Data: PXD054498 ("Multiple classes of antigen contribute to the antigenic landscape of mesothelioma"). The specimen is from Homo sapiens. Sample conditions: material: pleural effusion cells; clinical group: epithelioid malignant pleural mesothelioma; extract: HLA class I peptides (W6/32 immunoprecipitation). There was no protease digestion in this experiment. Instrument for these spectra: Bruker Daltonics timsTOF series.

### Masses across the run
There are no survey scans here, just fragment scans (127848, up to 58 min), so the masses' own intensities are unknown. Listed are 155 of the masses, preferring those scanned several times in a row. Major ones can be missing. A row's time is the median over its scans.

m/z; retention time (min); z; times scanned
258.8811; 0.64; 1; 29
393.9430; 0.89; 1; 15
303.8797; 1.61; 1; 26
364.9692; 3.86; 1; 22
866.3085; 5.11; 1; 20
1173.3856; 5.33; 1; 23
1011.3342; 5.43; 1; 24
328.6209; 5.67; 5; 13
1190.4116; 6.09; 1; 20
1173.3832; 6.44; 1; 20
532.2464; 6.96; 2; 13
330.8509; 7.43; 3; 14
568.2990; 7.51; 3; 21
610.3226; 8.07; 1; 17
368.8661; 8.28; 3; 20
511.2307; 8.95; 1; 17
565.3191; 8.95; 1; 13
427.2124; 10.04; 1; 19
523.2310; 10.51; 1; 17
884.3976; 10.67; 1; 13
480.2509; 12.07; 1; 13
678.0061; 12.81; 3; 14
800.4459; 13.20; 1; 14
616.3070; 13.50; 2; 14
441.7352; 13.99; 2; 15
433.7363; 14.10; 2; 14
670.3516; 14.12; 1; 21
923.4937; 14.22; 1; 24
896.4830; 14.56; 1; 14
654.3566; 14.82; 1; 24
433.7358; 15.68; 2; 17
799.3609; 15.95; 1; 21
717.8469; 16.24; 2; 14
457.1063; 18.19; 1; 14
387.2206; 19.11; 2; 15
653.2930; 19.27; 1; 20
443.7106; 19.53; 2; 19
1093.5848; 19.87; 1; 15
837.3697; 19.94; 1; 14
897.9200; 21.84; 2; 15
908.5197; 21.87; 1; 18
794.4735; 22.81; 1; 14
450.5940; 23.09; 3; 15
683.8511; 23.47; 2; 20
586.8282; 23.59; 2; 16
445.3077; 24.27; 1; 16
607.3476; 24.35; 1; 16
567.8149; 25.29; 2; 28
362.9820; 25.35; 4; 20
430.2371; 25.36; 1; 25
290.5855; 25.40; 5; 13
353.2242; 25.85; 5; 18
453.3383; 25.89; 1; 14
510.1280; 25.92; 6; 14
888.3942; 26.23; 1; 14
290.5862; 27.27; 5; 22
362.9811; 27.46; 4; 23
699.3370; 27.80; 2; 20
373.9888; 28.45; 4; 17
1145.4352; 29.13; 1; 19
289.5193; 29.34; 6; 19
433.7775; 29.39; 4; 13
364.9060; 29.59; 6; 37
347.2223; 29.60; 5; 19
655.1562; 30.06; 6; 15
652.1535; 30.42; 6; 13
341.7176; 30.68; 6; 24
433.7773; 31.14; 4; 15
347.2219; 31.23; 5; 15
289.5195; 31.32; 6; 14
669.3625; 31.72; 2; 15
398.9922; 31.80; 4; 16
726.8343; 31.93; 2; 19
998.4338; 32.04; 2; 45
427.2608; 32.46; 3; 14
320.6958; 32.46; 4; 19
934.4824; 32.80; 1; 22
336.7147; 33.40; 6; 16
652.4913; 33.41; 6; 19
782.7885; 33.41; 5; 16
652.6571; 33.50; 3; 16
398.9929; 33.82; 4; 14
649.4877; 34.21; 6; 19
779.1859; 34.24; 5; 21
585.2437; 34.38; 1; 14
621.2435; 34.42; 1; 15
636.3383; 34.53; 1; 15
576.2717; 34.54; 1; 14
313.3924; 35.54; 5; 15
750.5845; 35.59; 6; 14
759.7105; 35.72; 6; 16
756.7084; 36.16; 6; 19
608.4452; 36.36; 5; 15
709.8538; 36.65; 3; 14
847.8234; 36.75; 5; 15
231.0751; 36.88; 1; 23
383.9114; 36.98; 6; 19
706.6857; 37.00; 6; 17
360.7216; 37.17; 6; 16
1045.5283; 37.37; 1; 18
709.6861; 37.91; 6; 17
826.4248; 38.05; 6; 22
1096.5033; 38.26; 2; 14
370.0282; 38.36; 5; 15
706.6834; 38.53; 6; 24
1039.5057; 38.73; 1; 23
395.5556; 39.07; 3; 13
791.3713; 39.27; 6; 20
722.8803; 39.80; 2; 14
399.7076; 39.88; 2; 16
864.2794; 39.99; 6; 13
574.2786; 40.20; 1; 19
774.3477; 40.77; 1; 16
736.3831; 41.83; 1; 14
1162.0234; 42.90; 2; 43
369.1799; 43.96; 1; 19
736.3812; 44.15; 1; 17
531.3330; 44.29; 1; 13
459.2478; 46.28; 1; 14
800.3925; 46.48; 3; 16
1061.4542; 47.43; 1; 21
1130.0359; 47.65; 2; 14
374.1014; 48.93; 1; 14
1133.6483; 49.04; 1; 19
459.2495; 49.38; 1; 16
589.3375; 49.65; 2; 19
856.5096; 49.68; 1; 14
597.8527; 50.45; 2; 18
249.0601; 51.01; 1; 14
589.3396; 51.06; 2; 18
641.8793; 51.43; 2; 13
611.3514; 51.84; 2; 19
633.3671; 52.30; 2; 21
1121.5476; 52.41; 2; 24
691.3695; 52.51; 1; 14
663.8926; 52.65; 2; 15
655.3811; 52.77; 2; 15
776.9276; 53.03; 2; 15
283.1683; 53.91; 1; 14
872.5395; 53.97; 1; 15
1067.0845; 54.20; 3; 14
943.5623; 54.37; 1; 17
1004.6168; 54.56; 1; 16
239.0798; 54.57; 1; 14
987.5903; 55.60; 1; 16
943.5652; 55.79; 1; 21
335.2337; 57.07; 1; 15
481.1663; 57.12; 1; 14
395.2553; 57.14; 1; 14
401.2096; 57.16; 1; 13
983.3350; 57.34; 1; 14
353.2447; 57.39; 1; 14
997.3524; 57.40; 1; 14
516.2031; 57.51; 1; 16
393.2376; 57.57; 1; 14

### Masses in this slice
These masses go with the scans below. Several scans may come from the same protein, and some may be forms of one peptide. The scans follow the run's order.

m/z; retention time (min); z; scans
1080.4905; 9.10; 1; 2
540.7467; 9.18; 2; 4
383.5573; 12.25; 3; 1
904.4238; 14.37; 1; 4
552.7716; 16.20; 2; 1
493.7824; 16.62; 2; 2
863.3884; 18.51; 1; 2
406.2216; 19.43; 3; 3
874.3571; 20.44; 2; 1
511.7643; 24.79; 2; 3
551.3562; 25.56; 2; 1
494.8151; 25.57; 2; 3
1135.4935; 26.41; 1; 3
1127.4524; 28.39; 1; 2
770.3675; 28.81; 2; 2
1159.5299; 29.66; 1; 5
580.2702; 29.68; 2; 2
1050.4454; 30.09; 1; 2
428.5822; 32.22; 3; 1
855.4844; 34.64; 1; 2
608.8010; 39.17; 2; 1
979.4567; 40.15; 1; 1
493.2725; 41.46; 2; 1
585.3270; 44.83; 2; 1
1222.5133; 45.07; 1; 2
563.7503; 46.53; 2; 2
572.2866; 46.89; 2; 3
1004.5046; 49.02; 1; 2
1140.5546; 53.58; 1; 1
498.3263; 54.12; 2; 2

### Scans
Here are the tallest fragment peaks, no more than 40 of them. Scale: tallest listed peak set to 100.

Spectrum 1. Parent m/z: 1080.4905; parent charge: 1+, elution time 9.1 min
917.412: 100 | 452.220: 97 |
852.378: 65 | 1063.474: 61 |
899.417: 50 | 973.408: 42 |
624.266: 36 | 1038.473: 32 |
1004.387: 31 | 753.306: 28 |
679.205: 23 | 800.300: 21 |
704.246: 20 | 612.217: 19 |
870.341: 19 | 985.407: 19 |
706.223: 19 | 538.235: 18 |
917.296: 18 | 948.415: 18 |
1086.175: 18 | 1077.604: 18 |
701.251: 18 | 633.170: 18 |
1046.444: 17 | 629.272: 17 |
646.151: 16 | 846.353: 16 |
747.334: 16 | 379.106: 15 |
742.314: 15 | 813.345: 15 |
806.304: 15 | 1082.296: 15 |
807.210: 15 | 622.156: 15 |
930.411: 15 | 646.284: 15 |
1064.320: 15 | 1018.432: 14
Leading candidate: VEVEGDNRY
Probability correct: 0.99
Protein: Dolichyl-diphosphooligosaccharide--protein glycosyltransferase subunit 2 (RPN2, P04844)
Ions assigned:
y3 452.220
y7 852.378
b8 899.417
y5 624.266
y6 753.306
b6 629.272

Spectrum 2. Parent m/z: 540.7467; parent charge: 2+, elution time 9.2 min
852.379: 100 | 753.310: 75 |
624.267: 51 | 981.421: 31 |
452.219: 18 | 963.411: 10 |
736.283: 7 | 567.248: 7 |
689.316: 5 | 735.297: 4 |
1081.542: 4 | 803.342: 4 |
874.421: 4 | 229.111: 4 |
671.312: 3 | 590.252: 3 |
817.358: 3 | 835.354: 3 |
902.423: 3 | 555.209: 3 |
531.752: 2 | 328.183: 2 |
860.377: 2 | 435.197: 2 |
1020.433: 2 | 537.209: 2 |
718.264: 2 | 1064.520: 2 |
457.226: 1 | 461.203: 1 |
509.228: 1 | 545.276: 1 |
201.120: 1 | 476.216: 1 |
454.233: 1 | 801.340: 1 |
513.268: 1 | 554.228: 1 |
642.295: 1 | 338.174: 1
Same neutral mass as scan 1, in a different charge state and at about the same time. Shared peaks include that scan's y3, y5, y6 and y7.
Leading candidate: VEVEGDNRY
Probability correct: 0.99
Protein: Dolichyl-diphosphooligosaccharide--protein glycosyltransferase subunit 2 (RPN2, P04844)
Ions assigned:
y7 852.379
y6 753.310
y5 624.267
y8 981.421
y3 452.219
y8-H2O 963.411
y6-NH3 736.283
y4 567.248
y6-H2O 735.297
y7-NH3 835.354
b3 328.183
y3-NH3 435.197
b4 457.226
a2 201.120
y2 338.174

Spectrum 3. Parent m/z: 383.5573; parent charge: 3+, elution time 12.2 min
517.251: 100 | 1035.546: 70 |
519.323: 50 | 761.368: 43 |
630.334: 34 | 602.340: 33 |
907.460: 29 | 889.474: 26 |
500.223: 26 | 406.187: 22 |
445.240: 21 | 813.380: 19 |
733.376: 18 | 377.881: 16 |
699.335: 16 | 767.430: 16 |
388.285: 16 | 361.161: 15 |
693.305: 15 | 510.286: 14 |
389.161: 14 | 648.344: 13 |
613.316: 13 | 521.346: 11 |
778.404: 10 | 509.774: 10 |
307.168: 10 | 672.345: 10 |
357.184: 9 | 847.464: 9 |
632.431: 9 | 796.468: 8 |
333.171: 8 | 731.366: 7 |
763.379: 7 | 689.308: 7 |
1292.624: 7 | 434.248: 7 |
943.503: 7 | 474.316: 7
Leading candidate: RECKLMKKL
Probability correct: 0.99
Protein: Alpha-soluble NSF attachment protein (NAPA, P54920)
Ions assigned:
b4 517.251
y4 519.323
b6 761.368
b5 630.334
a5 602.340
b7 889.474
b4-NH3 500.223
b7++ 445.240
a6 733.376
precursor-NH3+++ 377.881
y3 388.285
a3 361.161
b3 389.161
b5-NH3 613.316
b5-NH3++ 307.168
y5 632.431

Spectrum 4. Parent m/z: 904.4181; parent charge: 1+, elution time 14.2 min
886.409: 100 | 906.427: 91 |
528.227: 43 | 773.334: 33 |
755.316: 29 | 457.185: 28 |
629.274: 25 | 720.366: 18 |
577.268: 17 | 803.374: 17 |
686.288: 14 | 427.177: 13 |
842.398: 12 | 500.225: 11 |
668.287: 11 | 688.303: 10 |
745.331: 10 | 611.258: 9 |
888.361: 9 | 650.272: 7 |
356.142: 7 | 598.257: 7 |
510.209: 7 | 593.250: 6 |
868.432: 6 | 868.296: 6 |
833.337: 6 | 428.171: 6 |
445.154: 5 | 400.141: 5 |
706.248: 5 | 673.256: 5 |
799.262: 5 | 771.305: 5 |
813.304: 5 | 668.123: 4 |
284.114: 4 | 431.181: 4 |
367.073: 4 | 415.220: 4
Leading candidate: TPEEATGSL
Probability correct: 0.99
Protein: A-kinase anchor protein 13 (AKAP13, Q12802)
Ions assigned:
precursor-H2O 886.409
b5 528.227
b8 773.334
b8-H2O 755.316
b4 457.185
b6 629.274
y6 577.268
y8 803.374
b7 686.288
internal PEEA 427.177
a5 500.225
b7-H2O 668.287
y7-H2O 688.303
a8 745.331
b6-H2O 611.258
internal PEE 356.142
b5-H2O 510.209
internal EEAT 431.181

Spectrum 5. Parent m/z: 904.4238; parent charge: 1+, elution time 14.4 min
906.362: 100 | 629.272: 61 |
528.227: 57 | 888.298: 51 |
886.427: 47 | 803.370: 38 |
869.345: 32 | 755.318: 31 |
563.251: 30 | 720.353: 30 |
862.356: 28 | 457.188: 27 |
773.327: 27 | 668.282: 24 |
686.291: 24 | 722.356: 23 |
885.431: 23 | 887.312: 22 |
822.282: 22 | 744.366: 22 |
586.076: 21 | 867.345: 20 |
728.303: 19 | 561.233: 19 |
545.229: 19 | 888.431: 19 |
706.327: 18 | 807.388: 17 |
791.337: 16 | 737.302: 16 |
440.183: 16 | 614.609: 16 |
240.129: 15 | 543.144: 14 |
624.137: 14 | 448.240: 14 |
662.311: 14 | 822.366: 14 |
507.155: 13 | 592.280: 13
Same precursor as scan 4 and at about the same time. The peaks in common include scan 4's b4, b5, b6, b7, b8 and y8.
Leading candidate: TPEEATGSL
Probability correct: 0.99
Protein: A-kinase anchor protein 13 (AKAP13, Q12802)
Ions assigned:
b6 629.272
b5 528.227
y8 803.370
b8-H2O 755.318
b4 457.188
b8 773.327
b7-H2O 668.282
b7 686.291
y7 706.327
y5 448.240

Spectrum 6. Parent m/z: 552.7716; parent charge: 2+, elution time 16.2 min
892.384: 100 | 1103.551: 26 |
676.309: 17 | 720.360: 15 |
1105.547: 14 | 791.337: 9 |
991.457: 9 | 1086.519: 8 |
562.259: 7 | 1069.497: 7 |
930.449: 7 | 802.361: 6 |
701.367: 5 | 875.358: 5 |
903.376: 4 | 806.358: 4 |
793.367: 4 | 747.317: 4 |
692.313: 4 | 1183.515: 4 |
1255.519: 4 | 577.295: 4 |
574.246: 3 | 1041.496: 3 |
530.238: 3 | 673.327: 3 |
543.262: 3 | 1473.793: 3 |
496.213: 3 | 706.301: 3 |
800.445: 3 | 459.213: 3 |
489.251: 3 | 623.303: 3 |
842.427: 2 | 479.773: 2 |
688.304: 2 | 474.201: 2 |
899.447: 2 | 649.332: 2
Leading candidate: LVTDNSRNW
Probability correct: 0.99
Protein: Serine/threonine-protein phosphatase 4 regulatory subunit 1 (PPP4R1, Q8TF05)
Ions assigned:
y7 892.384
y5 676.309
y6 791.337
y8 991.457
y4 562.259
y7-NH3 875.358
b5 543.262

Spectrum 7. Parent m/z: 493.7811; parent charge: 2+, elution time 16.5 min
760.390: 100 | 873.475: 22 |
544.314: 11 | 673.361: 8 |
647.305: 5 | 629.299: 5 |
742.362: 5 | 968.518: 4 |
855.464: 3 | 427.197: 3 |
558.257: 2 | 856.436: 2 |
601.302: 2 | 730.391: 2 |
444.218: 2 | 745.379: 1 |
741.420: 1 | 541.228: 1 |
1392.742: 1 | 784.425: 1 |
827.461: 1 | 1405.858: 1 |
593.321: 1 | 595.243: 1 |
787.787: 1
Leading candidate: IISEARNAL
Probability correct: 0.95
Lower-ranked matches: ILSSSPRNL, probability 0.05
More than one sequence is compatible with the scan.
Protein: Armadillo repeat-containing protein 2 (ARMC2, Q8NEN0)
Ions assigned, assuming the first:
y7 760.390
y8 873.475
y5 544.314
y6 673.361
b8 855.464
internal SEAR 444.218
b7 784.425
a8 827.461

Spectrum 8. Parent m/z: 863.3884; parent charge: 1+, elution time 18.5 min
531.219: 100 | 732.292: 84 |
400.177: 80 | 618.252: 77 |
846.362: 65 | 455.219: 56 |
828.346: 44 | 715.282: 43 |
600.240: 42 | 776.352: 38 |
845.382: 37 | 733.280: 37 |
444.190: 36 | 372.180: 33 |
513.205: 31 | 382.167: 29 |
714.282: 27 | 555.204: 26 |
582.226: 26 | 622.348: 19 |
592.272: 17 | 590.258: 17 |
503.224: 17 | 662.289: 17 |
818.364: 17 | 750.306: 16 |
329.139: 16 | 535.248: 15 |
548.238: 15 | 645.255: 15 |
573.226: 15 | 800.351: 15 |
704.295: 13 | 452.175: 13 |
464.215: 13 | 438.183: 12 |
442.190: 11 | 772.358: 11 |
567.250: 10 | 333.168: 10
Leading candidate: SPSGAMSNL
Probability correct: 0.99
Protein: AT-rich interactive domain-containing protein 1B (ARID1B, Q8NFD5)
Ions assigned:
b6 531.219
b8 732.292
b5 400.177
b7 618.252
precursor-NH3 846.362
b8-NH3 715.282
b7-H2O 600.240
y8 776.352
precursor-H2O 845.382
internal PSGAM 444.190
a5 372.180
b6-H2O 513.205
b5-H2O 382.167
b8-H2O 714.282
y6 592.272
a7 590.258
a6 503.224
y7-NH3 662.289
b4 329.139
y5 535.248
a8 704.295
y4 464.215
y3 333.168

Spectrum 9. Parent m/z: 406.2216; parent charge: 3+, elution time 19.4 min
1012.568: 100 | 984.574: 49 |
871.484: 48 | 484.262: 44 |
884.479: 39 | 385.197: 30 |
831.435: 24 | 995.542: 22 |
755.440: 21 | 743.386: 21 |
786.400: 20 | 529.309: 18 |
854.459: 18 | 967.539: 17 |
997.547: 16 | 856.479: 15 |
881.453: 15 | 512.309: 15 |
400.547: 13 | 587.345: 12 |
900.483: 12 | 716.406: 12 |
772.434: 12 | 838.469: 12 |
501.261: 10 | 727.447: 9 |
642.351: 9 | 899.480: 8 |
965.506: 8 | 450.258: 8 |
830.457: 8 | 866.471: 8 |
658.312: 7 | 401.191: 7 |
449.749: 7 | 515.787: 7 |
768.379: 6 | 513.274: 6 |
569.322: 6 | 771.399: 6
Leading candidate: KEKDERILW
Probability correct: 0.98
Protein: Translocon-associated protein subunit gamma (SSR3, Q9UNL2)
Ions assigned:
b8 1012.568
a8 984.574
a7 871.484
b6-NH3++ 385.197
y6 831.435
b8-NH3 995.542
b6 786.400
b7-H2O 881.453
internal ERIL 512.309
precursor-NH3+++ 400.547
y4 587.345
y5 716.406
b4 501.261
b7 899.480
b7++ 450.258
b6-H2O 768.379

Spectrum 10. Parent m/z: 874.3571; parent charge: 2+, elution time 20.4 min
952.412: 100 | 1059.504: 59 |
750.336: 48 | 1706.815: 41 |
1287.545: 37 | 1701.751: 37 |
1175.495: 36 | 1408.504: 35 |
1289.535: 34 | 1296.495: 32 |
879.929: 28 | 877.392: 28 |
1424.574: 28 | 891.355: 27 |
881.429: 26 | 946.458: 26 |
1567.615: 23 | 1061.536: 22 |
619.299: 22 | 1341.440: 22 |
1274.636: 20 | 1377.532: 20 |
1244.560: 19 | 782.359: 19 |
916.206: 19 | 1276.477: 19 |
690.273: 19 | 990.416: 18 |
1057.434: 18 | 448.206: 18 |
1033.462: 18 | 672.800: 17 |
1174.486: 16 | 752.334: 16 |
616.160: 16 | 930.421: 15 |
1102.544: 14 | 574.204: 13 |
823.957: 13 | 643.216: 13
Leading candidate: RGAYGGGYGGYDDYGGY
Probability correct: 0.90
Protein: Heterogeneous nuclear ribonucleoprotein H2 (HNRNPH2, P55795)
Ions assigned:
b11 1059.504
b13 1289.535
b7 619.299
b8 782.359
b12 1174.486
y5 574.204

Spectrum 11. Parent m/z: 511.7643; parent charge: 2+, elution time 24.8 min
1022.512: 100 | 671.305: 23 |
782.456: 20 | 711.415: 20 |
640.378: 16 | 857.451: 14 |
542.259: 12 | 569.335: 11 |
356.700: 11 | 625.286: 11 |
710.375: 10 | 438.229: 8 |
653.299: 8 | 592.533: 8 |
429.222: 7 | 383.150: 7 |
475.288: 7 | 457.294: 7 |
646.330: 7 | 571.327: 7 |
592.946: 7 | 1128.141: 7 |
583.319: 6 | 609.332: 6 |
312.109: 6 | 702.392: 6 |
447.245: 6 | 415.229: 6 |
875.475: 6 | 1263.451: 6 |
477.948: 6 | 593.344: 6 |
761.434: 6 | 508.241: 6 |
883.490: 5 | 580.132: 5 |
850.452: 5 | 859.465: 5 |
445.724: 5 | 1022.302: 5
Leading candidate: [-17.0265]-QEAAAKKFF
Probability correct: 0.99
Protein: Protein ERGIC-53 (LMAN1, P49257)
Ions assigned:
precursor 1022.512
y7 782.456
y6 711.415
y5 640.378
b8 857.451
y4 569.335
b7 710.375
b8++ 429.222
b4 383.150
b3 312.109
y8-H2O++ 447.245

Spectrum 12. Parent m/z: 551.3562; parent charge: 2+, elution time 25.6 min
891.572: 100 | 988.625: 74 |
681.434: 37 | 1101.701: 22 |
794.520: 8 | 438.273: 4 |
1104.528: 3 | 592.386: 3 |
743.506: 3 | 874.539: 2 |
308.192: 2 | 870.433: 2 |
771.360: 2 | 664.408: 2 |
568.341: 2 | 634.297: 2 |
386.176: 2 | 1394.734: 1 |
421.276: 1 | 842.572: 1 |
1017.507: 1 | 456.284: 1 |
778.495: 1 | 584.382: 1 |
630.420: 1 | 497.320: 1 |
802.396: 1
Leading candidate: LPPLPKRPAL
Probability correct: 0.99
Protein: Muscleblind-like protein 1 (MBNL1, Q9NR56)
Ions assigned:
y8 891.572
y9 988.625
y6 681.434
precursor 1101.701
y7 794.520
y4-H2O 438.273
internal PLPKR 592.386
y8-NH3 874.539
b3 308.192
y6-NH3 664.408
b4 421.276
y4 456.284
y5 584.382

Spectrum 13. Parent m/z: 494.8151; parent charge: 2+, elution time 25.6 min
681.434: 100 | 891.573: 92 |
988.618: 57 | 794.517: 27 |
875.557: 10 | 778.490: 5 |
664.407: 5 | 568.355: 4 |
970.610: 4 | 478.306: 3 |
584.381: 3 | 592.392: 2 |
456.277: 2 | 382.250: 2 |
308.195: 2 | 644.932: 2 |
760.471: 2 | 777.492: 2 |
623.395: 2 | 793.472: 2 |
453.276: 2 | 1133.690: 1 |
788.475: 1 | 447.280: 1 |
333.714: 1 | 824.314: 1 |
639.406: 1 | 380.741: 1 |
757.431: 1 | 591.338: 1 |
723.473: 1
Compared with scan 12, the neutral mass is about 113.08 Da lighter. The peaks in common include scan 12's y5, y6, y7 and y8. Moved by the same mass: that scan's b4 to 308.195 (b3 here).
Leading candidate: PPLPKRPAL
Probability correct: 0.85
Lower-ranked matches: PPIPRPAKL, probability 0.10
More than one sequence is compatible with the scan.
Protein: Muscleblind-like protein 1 (MBNL1, Q9NR56)
Ions assigned, assuming the first:
y6 681.434
y8 891.573
precursor 988.618
y7 794.517
y6-NH3 664.407
y5 584.381
internal PLPKR 592.392
internal PKR 382.250
b3 308.195
y7-NH3 777.492

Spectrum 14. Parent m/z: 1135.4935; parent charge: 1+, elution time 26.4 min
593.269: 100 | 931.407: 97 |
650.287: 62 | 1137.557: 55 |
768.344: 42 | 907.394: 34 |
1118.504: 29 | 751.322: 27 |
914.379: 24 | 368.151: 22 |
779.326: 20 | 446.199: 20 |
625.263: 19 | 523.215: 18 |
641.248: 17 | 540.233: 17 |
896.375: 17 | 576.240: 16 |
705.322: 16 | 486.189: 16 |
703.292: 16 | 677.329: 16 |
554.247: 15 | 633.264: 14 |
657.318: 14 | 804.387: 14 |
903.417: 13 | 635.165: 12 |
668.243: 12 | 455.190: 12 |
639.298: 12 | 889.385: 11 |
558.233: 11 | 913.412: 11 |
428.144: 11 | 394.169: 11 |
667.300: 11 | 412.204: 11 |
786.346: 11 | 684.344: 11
Leading candidate: VEQEGPQYW
Probability correct: 0.99
Protein: HLA class I histocompatibility antigen, alpha chain F (HLA-F, P30511)
Ions assigned:
y4 593.269
b8 931.407
y5 650.287
b7 768.344
y7 907.394
b7-NH3 751.322
b8-NH3 914.379
y2 368.151
y6 779.326
internal GPQY 446.199
y4-NH3 576.240
y5-NH3 633.264
a8 903.417
y7-H2O 889.385
b8-H2O 913.412

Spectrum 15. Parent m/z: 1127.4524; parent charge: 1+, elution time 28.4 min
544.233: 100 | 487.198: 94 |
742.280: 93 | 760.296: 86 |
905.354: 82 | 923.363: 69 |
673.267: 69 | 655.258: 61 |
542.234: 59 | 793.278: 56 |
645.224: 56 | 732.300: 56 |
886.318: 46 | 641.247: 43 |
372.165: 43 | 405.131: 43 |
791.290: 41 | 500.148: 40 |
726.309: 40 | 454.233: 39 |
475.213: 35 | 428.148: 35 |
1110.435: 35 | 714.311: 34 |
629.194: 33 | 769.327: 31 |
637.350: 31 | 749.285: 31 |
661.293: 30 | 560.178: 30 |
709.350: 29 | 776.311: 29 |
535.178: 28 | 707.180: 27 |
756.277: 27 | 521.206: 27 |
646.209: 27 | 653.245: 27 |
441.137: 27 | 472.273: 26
Leading candidate: LEEDGESYW
Probability correct: 0.99
Protein: Embigin (EMB, Q6PCB8)
Ions assigned:
b5 544.233
b4 487.198
b7-H2O 742.280
b7 760.296
b8-H2O 905.354
b8 923.363
b6 673.267
b6-H2O 655.258
a7 732.300
y5 641.247
b3 372.165
precursor-NH3 1110.435
y6 756.277

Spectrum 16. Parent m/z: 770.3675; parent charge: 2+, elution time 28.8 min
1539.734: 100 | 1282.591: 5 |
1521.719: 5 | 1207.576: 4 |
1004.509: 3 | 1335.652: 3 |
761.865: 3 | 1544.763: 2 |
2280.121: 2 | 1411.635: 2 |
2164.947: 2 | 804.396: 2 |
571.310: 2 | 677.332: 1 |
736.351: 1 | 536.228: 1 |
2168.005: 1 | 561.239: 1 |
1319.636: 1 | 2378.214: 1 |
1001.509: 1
Leading candidate: KEYDSISRLDQW
Probability correct: 0.99
Protein: Alpha-soluble NSF attachment protein (NAPA, P54920)
Ions assigned:
precursor 1539.734
y10 1282.591
b10 1207.576
y8 1004.509
b11 1335.652
precursor-NH3++ 761.865
y11 1411.635
y6 804.396
b6 736.351
b4 536.228

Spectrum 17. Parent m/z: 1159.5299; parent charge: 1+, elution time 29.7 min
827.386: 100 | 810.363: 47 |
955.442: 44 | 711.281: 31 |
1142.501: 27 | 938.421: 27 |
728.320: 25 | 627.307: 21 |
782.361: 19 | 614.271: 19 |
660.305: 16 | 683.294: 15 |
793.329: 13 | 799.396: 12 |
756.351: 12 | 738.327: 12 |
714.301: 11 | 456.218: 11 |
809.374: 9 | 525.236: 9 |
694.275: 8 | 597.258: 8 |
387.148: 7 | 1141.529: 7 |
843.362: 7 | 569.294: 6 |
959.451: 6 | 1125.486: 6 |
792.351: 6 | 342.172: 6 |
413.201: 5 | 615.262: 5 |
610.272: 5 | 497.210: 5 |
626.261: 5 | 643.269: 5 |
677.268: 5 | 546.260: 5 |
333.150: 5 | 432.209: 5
Leading candidate: AEGEINNVQW
Probability correct: 0.99
Protein: DDB1- and CUL4-associated factor 7 (DCAF7, P61962)
Ions assigned:
b8 827.386
b8-NH3 810.363
b9 955.442
b7-NH3 711.281
precursor-NH3 1142.501
b9-NH3 938.421
b7 728.320
b6 614.271
y5 660.305
a8 799.396
y6-NH3 756.351
internal NNVQ 456.218
b8-H2O 809.374
b6-NH3 597.258
b4 387.148
precursor-H2O 1141.529
y8 959.451
internal INN 342.172
y5-NH3 643.269
y4 546.260
y2 333.150

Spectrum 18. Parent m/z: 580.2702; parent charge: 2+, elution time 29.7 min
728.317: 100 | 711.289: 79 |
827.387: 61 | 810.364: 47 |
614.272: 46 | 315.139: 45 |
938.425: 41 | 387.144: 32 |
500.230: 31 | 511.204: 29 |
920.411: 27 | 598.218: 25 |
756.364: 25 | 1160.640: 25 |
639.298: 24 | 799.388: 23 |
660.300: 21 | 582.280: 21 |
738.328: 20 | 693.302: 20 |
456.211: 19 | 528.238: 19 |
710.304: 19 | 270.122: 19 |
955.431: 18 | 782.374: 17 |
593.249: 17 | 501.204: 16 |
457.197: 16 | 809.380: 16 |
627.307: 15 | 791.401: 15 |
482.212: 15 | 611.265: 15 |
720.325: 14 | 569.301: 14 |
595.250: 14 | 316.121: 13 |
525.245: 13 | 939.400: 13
The same neutral mass as scan 17, in a different charge state and at about the same time. The peaks in common include scan 17's b4, b6, b7, b8, b9 and y5.
Leading candidate: AEGEINNVQW
Probability correct: 0.99
Protein: DDB1- and CUL4-associated factor 7 (DCAF7, P61962)
Ions assigned:
b7 728.317
b7-NH3 711.289
b8 827.387
b8-NH3 810.364
b6 614.272
y2-H2O 315.139
b9-NH3 938.425
b4 387.144
b5 500.230
y6-NH3 756.364
a8 799.388
y5 660.300
internal NNVQ 456.211
b7-H2O 710.304
b9 955.431
b8-H2O 809.380
b5-H2O 482.212
y2-NH3 316.121

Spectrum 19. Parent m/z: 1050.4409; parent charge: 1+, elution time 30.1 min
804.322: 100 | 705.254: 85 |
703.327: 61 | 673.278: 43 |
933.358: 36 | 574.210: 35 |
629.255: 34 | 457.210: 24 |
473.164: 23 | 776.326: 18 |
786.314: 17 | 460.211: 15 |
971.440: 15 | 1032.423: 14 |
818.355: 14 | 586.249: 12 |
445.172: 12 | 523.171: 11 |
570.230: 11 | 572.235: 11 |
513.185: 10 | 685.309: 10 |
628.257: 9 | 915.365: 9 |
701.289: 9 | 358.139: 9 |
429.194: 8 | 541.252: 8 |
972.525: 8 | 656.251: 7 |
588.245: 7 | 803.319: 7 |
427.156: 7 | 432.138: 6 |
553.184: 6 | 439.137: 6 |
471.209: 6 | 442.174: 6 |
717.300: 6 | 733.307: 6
Leading candidate: MTDPEMVEV
Probability correct: 0.99
Protein: A-kinase anchor protein 13 (AKAP13, Q12802)
Ions assigned:
b7 804.322
b6 705.254
y6 703.327
b8 933.358
b5 574.210
internal PEMV 457.210
internal DPEM 473.164
a7 776.326
b7-H2O 786.314
precursor-H2O 1032.423
y7 818.355
internal PEMVE 586.249
b4 445.172
internal PEM 358.139

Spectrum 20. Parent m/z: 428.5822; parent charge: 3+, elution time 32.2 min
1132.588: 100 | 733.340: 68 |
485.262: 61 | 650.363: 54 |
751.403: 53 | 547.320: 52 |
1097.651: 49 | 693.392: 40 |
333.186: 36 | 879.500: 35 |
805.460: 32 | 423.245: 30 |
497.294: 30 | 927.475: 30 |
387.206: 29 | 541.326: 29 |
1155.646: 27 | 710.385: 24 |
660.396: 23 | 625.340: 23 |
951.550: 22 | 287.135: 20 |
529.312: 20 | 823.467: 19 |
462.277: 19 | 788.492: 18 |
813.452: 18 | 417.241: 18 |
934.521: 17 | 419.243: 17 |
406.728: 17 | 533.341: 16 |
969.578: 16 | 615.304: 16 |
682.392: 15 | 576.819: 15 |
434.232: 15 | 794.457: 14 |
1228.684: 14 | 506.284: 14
Leading candidate: KYLKTGFLKW
Probability correct: 0.99
Protein: Gamma-soluble NSF attachment protein (NAPG, Q99747)
Ions assigned:
y5 650.363
y6 751.403
y2 333.186
y7 879.500
y9 1155.646
b8 951.550
b8-NH3 934.521
b4 533.341
internal KTGF 434.232

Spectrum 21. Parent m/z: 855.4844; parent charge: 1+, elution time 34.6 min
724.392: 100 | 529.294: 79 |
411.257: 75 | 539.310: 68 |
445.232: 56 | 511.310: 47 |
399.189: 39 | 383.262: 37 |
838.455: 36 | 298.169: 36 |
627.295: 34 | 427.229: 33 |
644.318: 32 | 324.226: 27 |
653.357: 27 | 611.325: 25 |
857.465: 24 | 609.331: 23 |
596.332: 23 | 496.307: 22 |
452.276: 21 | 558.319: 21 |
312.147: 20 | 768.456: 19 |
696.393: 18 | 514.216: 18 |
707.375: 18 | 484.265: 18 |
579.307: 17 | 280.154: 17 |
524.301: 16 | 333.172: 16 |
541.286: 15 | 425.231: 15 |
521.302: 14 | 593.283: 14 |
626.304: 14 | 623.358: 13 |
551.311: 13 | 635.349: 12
Leading candidate: SPLLQGGAL
Probability correct: 0.99
Protein: Cullin-associated NEDD8-dissociated protein 1 (CAND1, Q86VP6)
Ions assigned:
b8 724.392
b4 411.257
b5 539.310
y5 445.232
a4 383.262
precursor-NH3 838.455
b3 298.169
internal PLL 324.226
b7 653.357
b6 596.332
internal PLLQ 452.276
y6 558.319
y8 768.456
a8 696.393
b8-NH3 707.375
b6-NH3 579.307
y6-NH3 541.286
b5-H2O 521.302
b7-H2O 635.349

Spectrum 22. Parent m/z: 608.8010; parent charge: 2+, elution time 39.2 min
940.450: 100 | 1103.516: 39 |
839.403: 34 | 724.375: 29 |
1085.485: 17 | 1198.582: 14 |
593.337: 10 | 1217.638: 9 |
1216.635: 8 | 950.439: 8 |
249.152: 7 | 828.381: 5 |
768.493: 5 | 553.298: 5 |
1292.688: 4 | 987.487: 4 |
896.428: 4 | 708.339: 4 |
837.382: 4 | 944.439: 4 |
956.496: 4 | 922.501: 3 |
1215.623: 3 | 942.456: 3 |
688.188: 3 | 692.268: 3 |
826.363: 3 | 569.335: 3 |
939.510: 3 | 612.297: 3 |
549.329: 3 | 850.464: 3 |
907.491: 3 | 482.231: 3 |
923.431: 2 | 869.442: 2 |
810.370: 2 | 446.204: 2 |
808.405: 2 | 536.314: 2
Leading candidate: IYTDMGRFTI
Probability correct: 0.99
Protein: Alpha-soluble NSF attachment protein (NAPA, P54920) (or a close relative)
Ions assigned:
y8 940.450
y9 1103.516
y7 839.403
y6 724.375
y5 593.337
b7 837.382
y8-NH3 923.431
y4 536.314

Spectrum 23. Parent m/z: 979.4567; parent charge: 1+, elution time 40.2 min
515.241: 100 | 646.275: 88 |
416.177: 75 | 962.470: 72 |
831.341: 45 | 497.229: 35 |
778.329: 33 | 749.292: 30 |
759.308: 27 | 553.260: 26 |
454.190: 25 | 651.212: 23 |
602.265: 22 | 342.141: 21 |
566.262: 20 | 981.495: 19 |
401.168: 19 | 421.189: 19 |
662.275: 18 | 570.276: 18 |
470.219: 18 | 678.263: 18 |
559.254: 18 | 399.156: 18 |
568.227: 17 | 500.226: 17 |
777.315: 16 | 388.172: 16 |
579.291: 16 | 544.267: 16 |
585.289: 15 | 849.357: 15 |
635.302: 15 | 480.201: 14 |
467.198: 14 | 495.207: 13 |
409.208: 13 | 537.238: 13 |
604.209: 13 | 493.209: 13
Leading candidate: SEAQVMMAL
Probability correct: 0.99
Protein: Kinesin light chain 1 (KLC1, Q07866)
Ions assigned:
b5 515.241
b6 646.275
b4 416.177
precursor-NH3 962.470
b8-NH3 831.341
b5-H2O 497.229
b7-H2O 759.308
b4-NH3 399.156
b7 777.315

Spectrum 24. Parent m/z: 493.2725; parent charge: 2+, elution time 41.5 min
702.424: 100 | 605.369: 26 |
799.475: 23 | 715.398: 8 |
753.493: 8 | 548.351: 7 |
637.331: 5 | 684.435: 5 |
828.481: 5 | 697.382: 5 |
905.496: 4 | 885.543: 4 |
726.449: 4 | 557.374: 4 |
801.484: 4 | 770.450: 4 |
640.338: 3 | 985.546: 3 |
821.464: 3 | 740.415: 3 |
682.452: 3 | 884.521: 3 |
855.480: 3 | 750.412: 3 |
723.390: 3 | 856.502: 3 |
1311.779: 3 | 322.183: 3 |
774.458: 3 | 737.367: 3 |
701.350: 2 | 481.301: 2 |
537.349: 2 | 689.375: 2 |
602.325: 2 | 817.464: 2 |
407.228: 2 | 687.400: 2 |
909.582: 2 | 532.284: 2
Leading candidate: EGPPGLRLF
Probability correct: 0.99
Protein: GDH/6PGL endoplasmic bifunctional protein (H6PD, O95479)
Ions assigned:
y6 702.424
y5 605.369
y7 799.475
y4 548.351
precursor 985.546
y8 856.502
internal PGLRL 537.349

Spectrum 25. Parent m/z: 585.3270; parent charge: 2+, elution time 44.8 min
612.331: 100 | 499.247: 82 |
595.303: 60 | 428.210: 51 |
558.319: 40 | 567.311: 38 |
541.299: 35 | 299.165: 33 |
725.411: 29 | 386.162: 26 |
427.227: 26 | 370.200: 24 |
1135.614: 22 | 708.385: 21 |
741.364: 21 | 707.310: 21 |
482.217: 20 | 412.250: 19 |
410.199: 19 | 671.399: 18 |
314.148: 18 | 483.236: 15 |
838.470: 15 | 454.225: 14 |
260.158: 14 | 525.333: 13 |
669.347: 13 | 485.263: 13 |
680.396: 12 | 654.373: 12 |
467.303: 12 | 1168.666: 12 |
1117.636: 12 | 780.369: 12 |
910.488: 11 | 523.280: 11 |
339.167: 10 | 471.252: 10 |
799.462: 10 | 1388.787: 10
Leading candidate: AELNAIIGQQL
Probability correct: 0.99
Protein: Transducin-like enhancer protein 4 (TLE4, Q04727)
Ions assigned:
b6 612.331
b5 499.247
b6-NH3 595.303
b4 428.210
y5 558.319
y5-NH3 541.299
internal LNA 299.165
b7 725.411
y4-H2O 427.227
y3-H2O 370.200
b7-NH3 708.385
b5-NH3 482.217
internal LNAI 412.250
b4-H2O 410.199
y6 671.399
internal GQQ 314.148
y2 260.158
y6-NH3 654.373
b9 910.488
a5 471.252

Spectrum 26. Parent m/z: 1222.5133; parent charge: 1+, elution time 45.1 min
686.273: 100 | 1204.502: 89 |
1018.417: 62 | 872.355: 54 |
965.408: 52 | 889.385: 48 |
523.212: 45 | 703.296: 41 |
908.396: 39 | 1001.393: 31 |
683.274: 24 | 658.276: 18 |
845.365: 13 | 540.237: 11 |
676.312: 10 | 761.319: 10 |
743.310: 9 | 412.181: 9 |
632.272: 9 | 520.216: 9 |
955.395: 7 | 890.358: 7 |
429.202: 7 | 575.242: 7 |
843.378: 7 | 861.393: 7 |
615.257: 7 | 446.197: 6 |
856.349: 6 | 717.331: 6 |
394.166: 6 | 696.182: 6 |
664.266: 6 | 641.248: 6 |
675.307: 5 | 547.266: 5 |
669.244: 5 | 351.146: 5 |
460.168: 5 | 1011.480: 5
Leading candidate: QEGPQYWEW
Probability correct: 0.99
Protein: HLA class I histocompatibility antigen, alpha chain F (HLA-F, P30511)
Ions assigned:
b6-NH3 686.273
precursor-H2O 1204.502
b8 1018.417
b7-NH3 872.355
y7 965.408
b7 889.385
b5-NH3 523.212
b6 703.296
y6 908.396
b8-NH3 1001.393
y4 683.274
b5 540.237
b4 412.181
y3 520.216
y6-H2O 890.358
a7 861.393
internal GPQY 446.197
b4-H2O 394.166
a6 675.307

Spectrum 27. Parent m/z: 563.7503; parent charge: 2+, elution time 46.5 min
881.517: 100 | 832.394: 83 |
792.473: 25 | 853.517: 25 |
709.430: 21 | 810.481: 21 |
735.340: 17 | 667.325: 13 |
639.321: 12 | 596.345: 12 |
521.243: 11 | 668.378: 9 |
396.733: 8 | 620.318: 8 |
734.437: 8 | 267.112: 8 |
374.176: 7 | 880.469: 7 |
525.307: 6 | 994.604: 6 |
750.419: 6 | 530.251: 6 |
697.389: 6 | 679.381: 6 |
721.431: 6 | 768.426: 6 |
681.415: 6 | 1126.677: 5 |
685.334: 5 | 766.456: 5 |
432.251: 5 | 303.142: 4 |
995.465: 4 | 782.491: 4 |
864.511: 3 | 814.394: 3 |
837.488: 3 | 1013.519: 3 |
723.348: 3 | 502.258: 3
Leading candidate: MYPDVFAHF
Probability correct: 0.99
Protein: Pyruvate carboxylase, mitochondrial (PC, P11498)
Ions assigned:
y7 832.394
y6 735.340
y4 521.243
y5 620.318
a2 267.112
y3 374.176
internal PDVFA 530.251
y2 303.142
y8 995.465
y7-H2O 814.394
Probably mixed in: APRTVALTALL (2+), giving b5 525.307, b6 596.345, b7 709.430, b8 810.481, b9 881.517, b10 994.604

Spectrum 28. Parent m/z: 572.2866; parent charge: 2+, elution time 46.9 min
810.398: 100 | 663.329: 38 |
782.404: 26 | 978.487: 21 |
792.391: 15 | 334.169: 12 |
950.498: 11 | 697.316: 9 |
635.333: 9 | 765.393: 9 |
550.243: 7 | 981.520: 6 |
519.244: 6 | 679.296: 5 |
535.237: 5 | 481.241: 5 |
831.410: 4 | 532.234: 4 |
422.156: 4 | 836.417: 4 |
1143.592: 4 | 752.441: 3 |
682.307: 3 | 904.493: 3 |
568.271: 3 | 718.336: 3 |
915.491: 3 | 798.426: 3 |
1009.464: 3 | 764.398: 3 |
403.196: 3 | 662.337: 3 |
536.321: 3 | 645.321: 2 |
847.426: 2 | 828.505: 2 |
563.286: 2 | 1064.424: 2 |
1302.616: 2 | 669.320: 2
Leading candidate: KYEELFPAF
Probability correct: 0.99
Protein: Alpha-soluble NSF attachment protein (NAPA, P54920)
Ions assigned:
b6 810.398
b5 663.329
a6 782.404
b8 978.487
b6-H2O 792.391
y3 334.169
a8 950.498
a5 635.333
b4 550.243
internal EELF 519.244
internal YEEL 535.237
y4 481.241
b4-H2O 532.234
internal YEE 422.156
b3-H2O 403.196
b5-H2O 645.321
precursor-H2O++ 563.286

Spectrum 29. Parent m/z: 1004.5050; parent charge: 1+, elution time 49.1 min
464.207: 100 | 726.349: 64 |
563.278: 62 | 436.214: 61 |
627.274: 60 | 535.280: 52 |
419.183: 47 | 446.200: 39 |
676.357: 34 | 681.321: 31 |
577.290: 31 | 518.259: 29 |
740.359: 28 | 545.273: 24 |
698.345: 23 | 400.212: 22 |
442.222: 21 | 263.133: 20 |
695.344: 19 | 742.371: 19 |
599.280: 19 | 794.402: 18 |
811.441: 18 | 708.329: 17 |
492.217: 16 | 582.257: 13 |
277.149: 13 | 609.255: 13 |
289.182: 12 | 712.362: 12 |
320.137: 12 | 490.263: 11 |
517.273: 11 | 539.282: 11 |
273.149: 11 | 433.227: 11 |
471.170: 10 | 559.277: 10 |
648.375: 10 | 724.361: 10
Leading candidate: VYSGGVYLF
Probability correct: 0.99
Protein: Transmembrane protein 161A (TMEM161A, Q9NX61)
Ions assigned:
b5 464.207
b7 726.349
b6 563.278
a5 436.214
a6 535.280
b5-H2O 446.200
b6-H2O 545.273
a7 698.345
y3 442.222
b2 263.133
y7 742.371
b7-H2O 708.329
y7-H2O 724.361

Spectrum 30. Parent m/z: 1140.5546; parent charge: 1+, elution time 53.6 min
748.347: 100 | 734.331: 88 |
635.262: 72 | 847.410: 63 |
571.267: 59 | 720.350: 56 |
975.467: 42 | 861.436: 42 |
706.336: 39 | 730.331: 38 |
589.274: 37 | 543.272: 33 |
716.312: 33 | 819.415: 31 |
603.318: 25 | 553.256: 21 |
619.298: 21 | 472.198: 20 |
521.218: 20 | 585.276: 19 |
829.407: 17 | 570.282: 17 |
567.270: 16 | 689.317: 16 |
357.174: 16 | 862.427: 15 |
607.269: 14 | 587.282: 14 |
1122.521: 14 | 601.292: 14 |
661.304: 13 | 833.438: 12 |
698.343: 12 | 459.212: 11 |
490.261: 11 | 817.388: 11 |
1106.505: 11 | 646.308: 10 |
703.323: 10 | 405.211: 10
Leading candidate: DELGGVYLQF
Probability correct: 0.99
Protein: Dolichyl-diphosphooligosaccharide--protein glycosyltransferase subunit 2 (RPN2, P04844)
Ions assigned:
b7 734.331
b8 847.410
b6 571.267
b9 975.467
a7 706.336
a6 543.272
b7-H2O 716.312
a8 819.415
b6-H2O 553.256
b5 472.198
b8-H2O 829.407
y4 570.282
internal ELGG 357.174
internal YLQ 405.211

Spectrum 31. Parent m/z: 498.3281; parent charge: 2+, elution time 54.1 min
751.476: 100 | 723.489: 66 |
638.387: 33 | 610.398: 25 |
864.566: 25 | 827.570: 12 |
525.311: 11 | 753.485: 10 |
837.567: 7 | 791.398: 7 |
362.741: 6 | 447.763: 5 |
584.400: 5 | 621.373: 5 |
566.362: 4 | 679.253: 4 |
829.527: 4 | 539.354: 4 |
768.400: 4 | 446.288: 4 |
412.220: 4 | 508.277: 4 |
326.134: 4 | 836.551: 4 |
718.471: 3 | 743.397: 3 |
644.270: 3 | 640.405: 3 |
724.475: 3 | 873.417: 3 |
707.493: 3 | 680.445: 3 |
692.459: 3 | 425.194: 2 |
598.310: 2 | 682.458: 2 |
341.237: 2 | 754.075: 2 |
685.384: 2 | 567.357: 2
Leading candidate: APRSLLLLL
Probability correct: 0.80
Lower-ranked matches: APRTVLLLL, probability 0.15
More than one sequence is compatible with the scan.
Protein: HLA class I histocompatibility antigen, alpha chain F (HLA-F, P30511), if the peptide is right
Ions assigned, assuming the first:
b7 751.476
a7 723.489
b6 638.387
a6 610.398
b8 864.566
y7 827.570
b5 525.311
b6-NH3 621.373
b4 412.220
b5-NH3 508.277
internal PRSLLL 680.445
internal PRSLL 567.357

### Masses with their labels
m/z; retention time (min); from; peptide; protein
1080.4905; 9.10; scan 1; VEVEGDNRY; RPN2
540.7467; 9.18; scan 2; VEVEGDNRY; RPN2
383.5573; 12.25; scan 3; RECKLMKKL; NAPA
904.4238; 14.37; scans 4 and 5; TPEEATGSL; AKAP13
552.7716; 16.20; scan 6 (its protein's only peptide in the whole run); LVTDNSRNW; PPP4R1 (rests on one peptide)
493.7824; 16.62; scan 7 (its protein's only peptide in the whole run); IISEARNAL; ARMC2 (rests on one peptide)
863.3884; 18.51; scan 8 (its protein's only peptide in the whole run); SPSGAMSNL; ARID1B (rests on one peptide)
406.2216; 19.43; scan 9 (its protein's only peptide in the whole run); KEKDERILW; SSR3 (rests on one peptide)
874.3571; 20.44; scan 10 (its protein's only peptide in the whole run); RGAYGGGYGGYDDYGGY; HNRNPH2 (rests on one peptide)
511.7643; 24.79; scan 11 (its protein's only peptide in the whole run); [-17.0265]-QEAAAKKFF; LMAN1 (rests on one peptide)
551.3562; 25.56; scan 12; LPPLPKRPAL; MBNL1
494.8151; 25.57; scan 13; PPLPKRPAL; MBNL1
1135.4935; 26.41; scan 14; VEQEGPQYW; HLA-F
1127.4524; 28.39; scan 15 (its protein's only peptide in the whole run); LEEDGESYW; EMB (rests on one peptide)
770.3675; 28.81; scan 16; KEYDSISRLDQW; NAPA
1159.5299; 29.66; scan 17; AEGEINNVQW; DCAF7
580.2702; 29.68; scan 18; AEGEINNVQW; DCAF7
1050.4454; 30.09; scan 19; MTDPEMVEV; AKAP13
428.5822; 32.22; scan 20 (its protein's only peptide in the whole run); KYLKTGFLKW; NAPG (rests on one peptide)
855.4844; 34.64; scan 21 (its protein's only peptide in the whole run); SPLLQGGAL; CAND1 (rests on one peptide)
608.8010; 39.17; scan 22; IYTDMGRFTI; NAPA (or a close relative)
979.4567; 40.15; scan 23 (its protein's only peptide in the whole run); SEAQVMMAL; KLC1 (rests on one peptide)
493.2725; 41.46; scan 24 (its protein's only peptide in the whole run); EGPPGLRLF; H6PD (rests on one peptide)
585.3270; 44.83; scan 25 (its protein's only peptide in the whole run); AELNAIIGQQL; TLE4 (rests on one peptide)
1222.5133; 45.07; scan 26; QEGPQYWEW; HLA-F
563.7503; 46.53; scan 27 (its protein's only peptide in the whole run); MYPDVFAHF; PC (rests on one peptide)
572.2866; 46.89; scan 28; KYEELFPAF; NAPA
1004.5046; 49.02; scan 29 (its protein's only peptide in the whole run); VYSGGVYLF; TMEM161A (rests on one peptide)
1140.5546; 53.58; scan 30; DELGGVYLQF; RPN2
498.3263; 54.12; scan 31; APRSLLLLL (uncertain); HLA-F, if the peptide is right

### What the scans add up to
- Scans 1, 2 and 30: 2 peptides of Dolichyl-diphosphooligosaccharide--protein glycosyltransferase subunit 2 (RPN2, P04844). These scans cover residues 192-201 and 350-358 of its 631 residues.
- Scans 3, 16, 22 and 28: 4 peptides of Alpha-soluble NSF attachment protein (NAPA, P54920). These scans cover residues 110-119, 227-235, 239-247 and 264-275 of its 295 residues. 1 of the peptides could also come from a close relative.
- Scans 4, 5 and 19: 2 peptides of A-kinase anchor protein 13 (AKAP13, Q12802). These scans cover residues 1314-1322 and 2305-2313 of its 2813 residues.
- Scans 12 and 13: 2 peptides of Muscleblind-like protein 1 (MBNL1, Q9NR56). These scans cover residues 294-303 of its 388 residues.
- Scans 14 and 26: 2 peptides of HLA class I histocompatibility antigen, alpha chain F (HLA-F, P30511). These scans cover residues 73-83 of its 346 residues. Scan 31 may belong here too.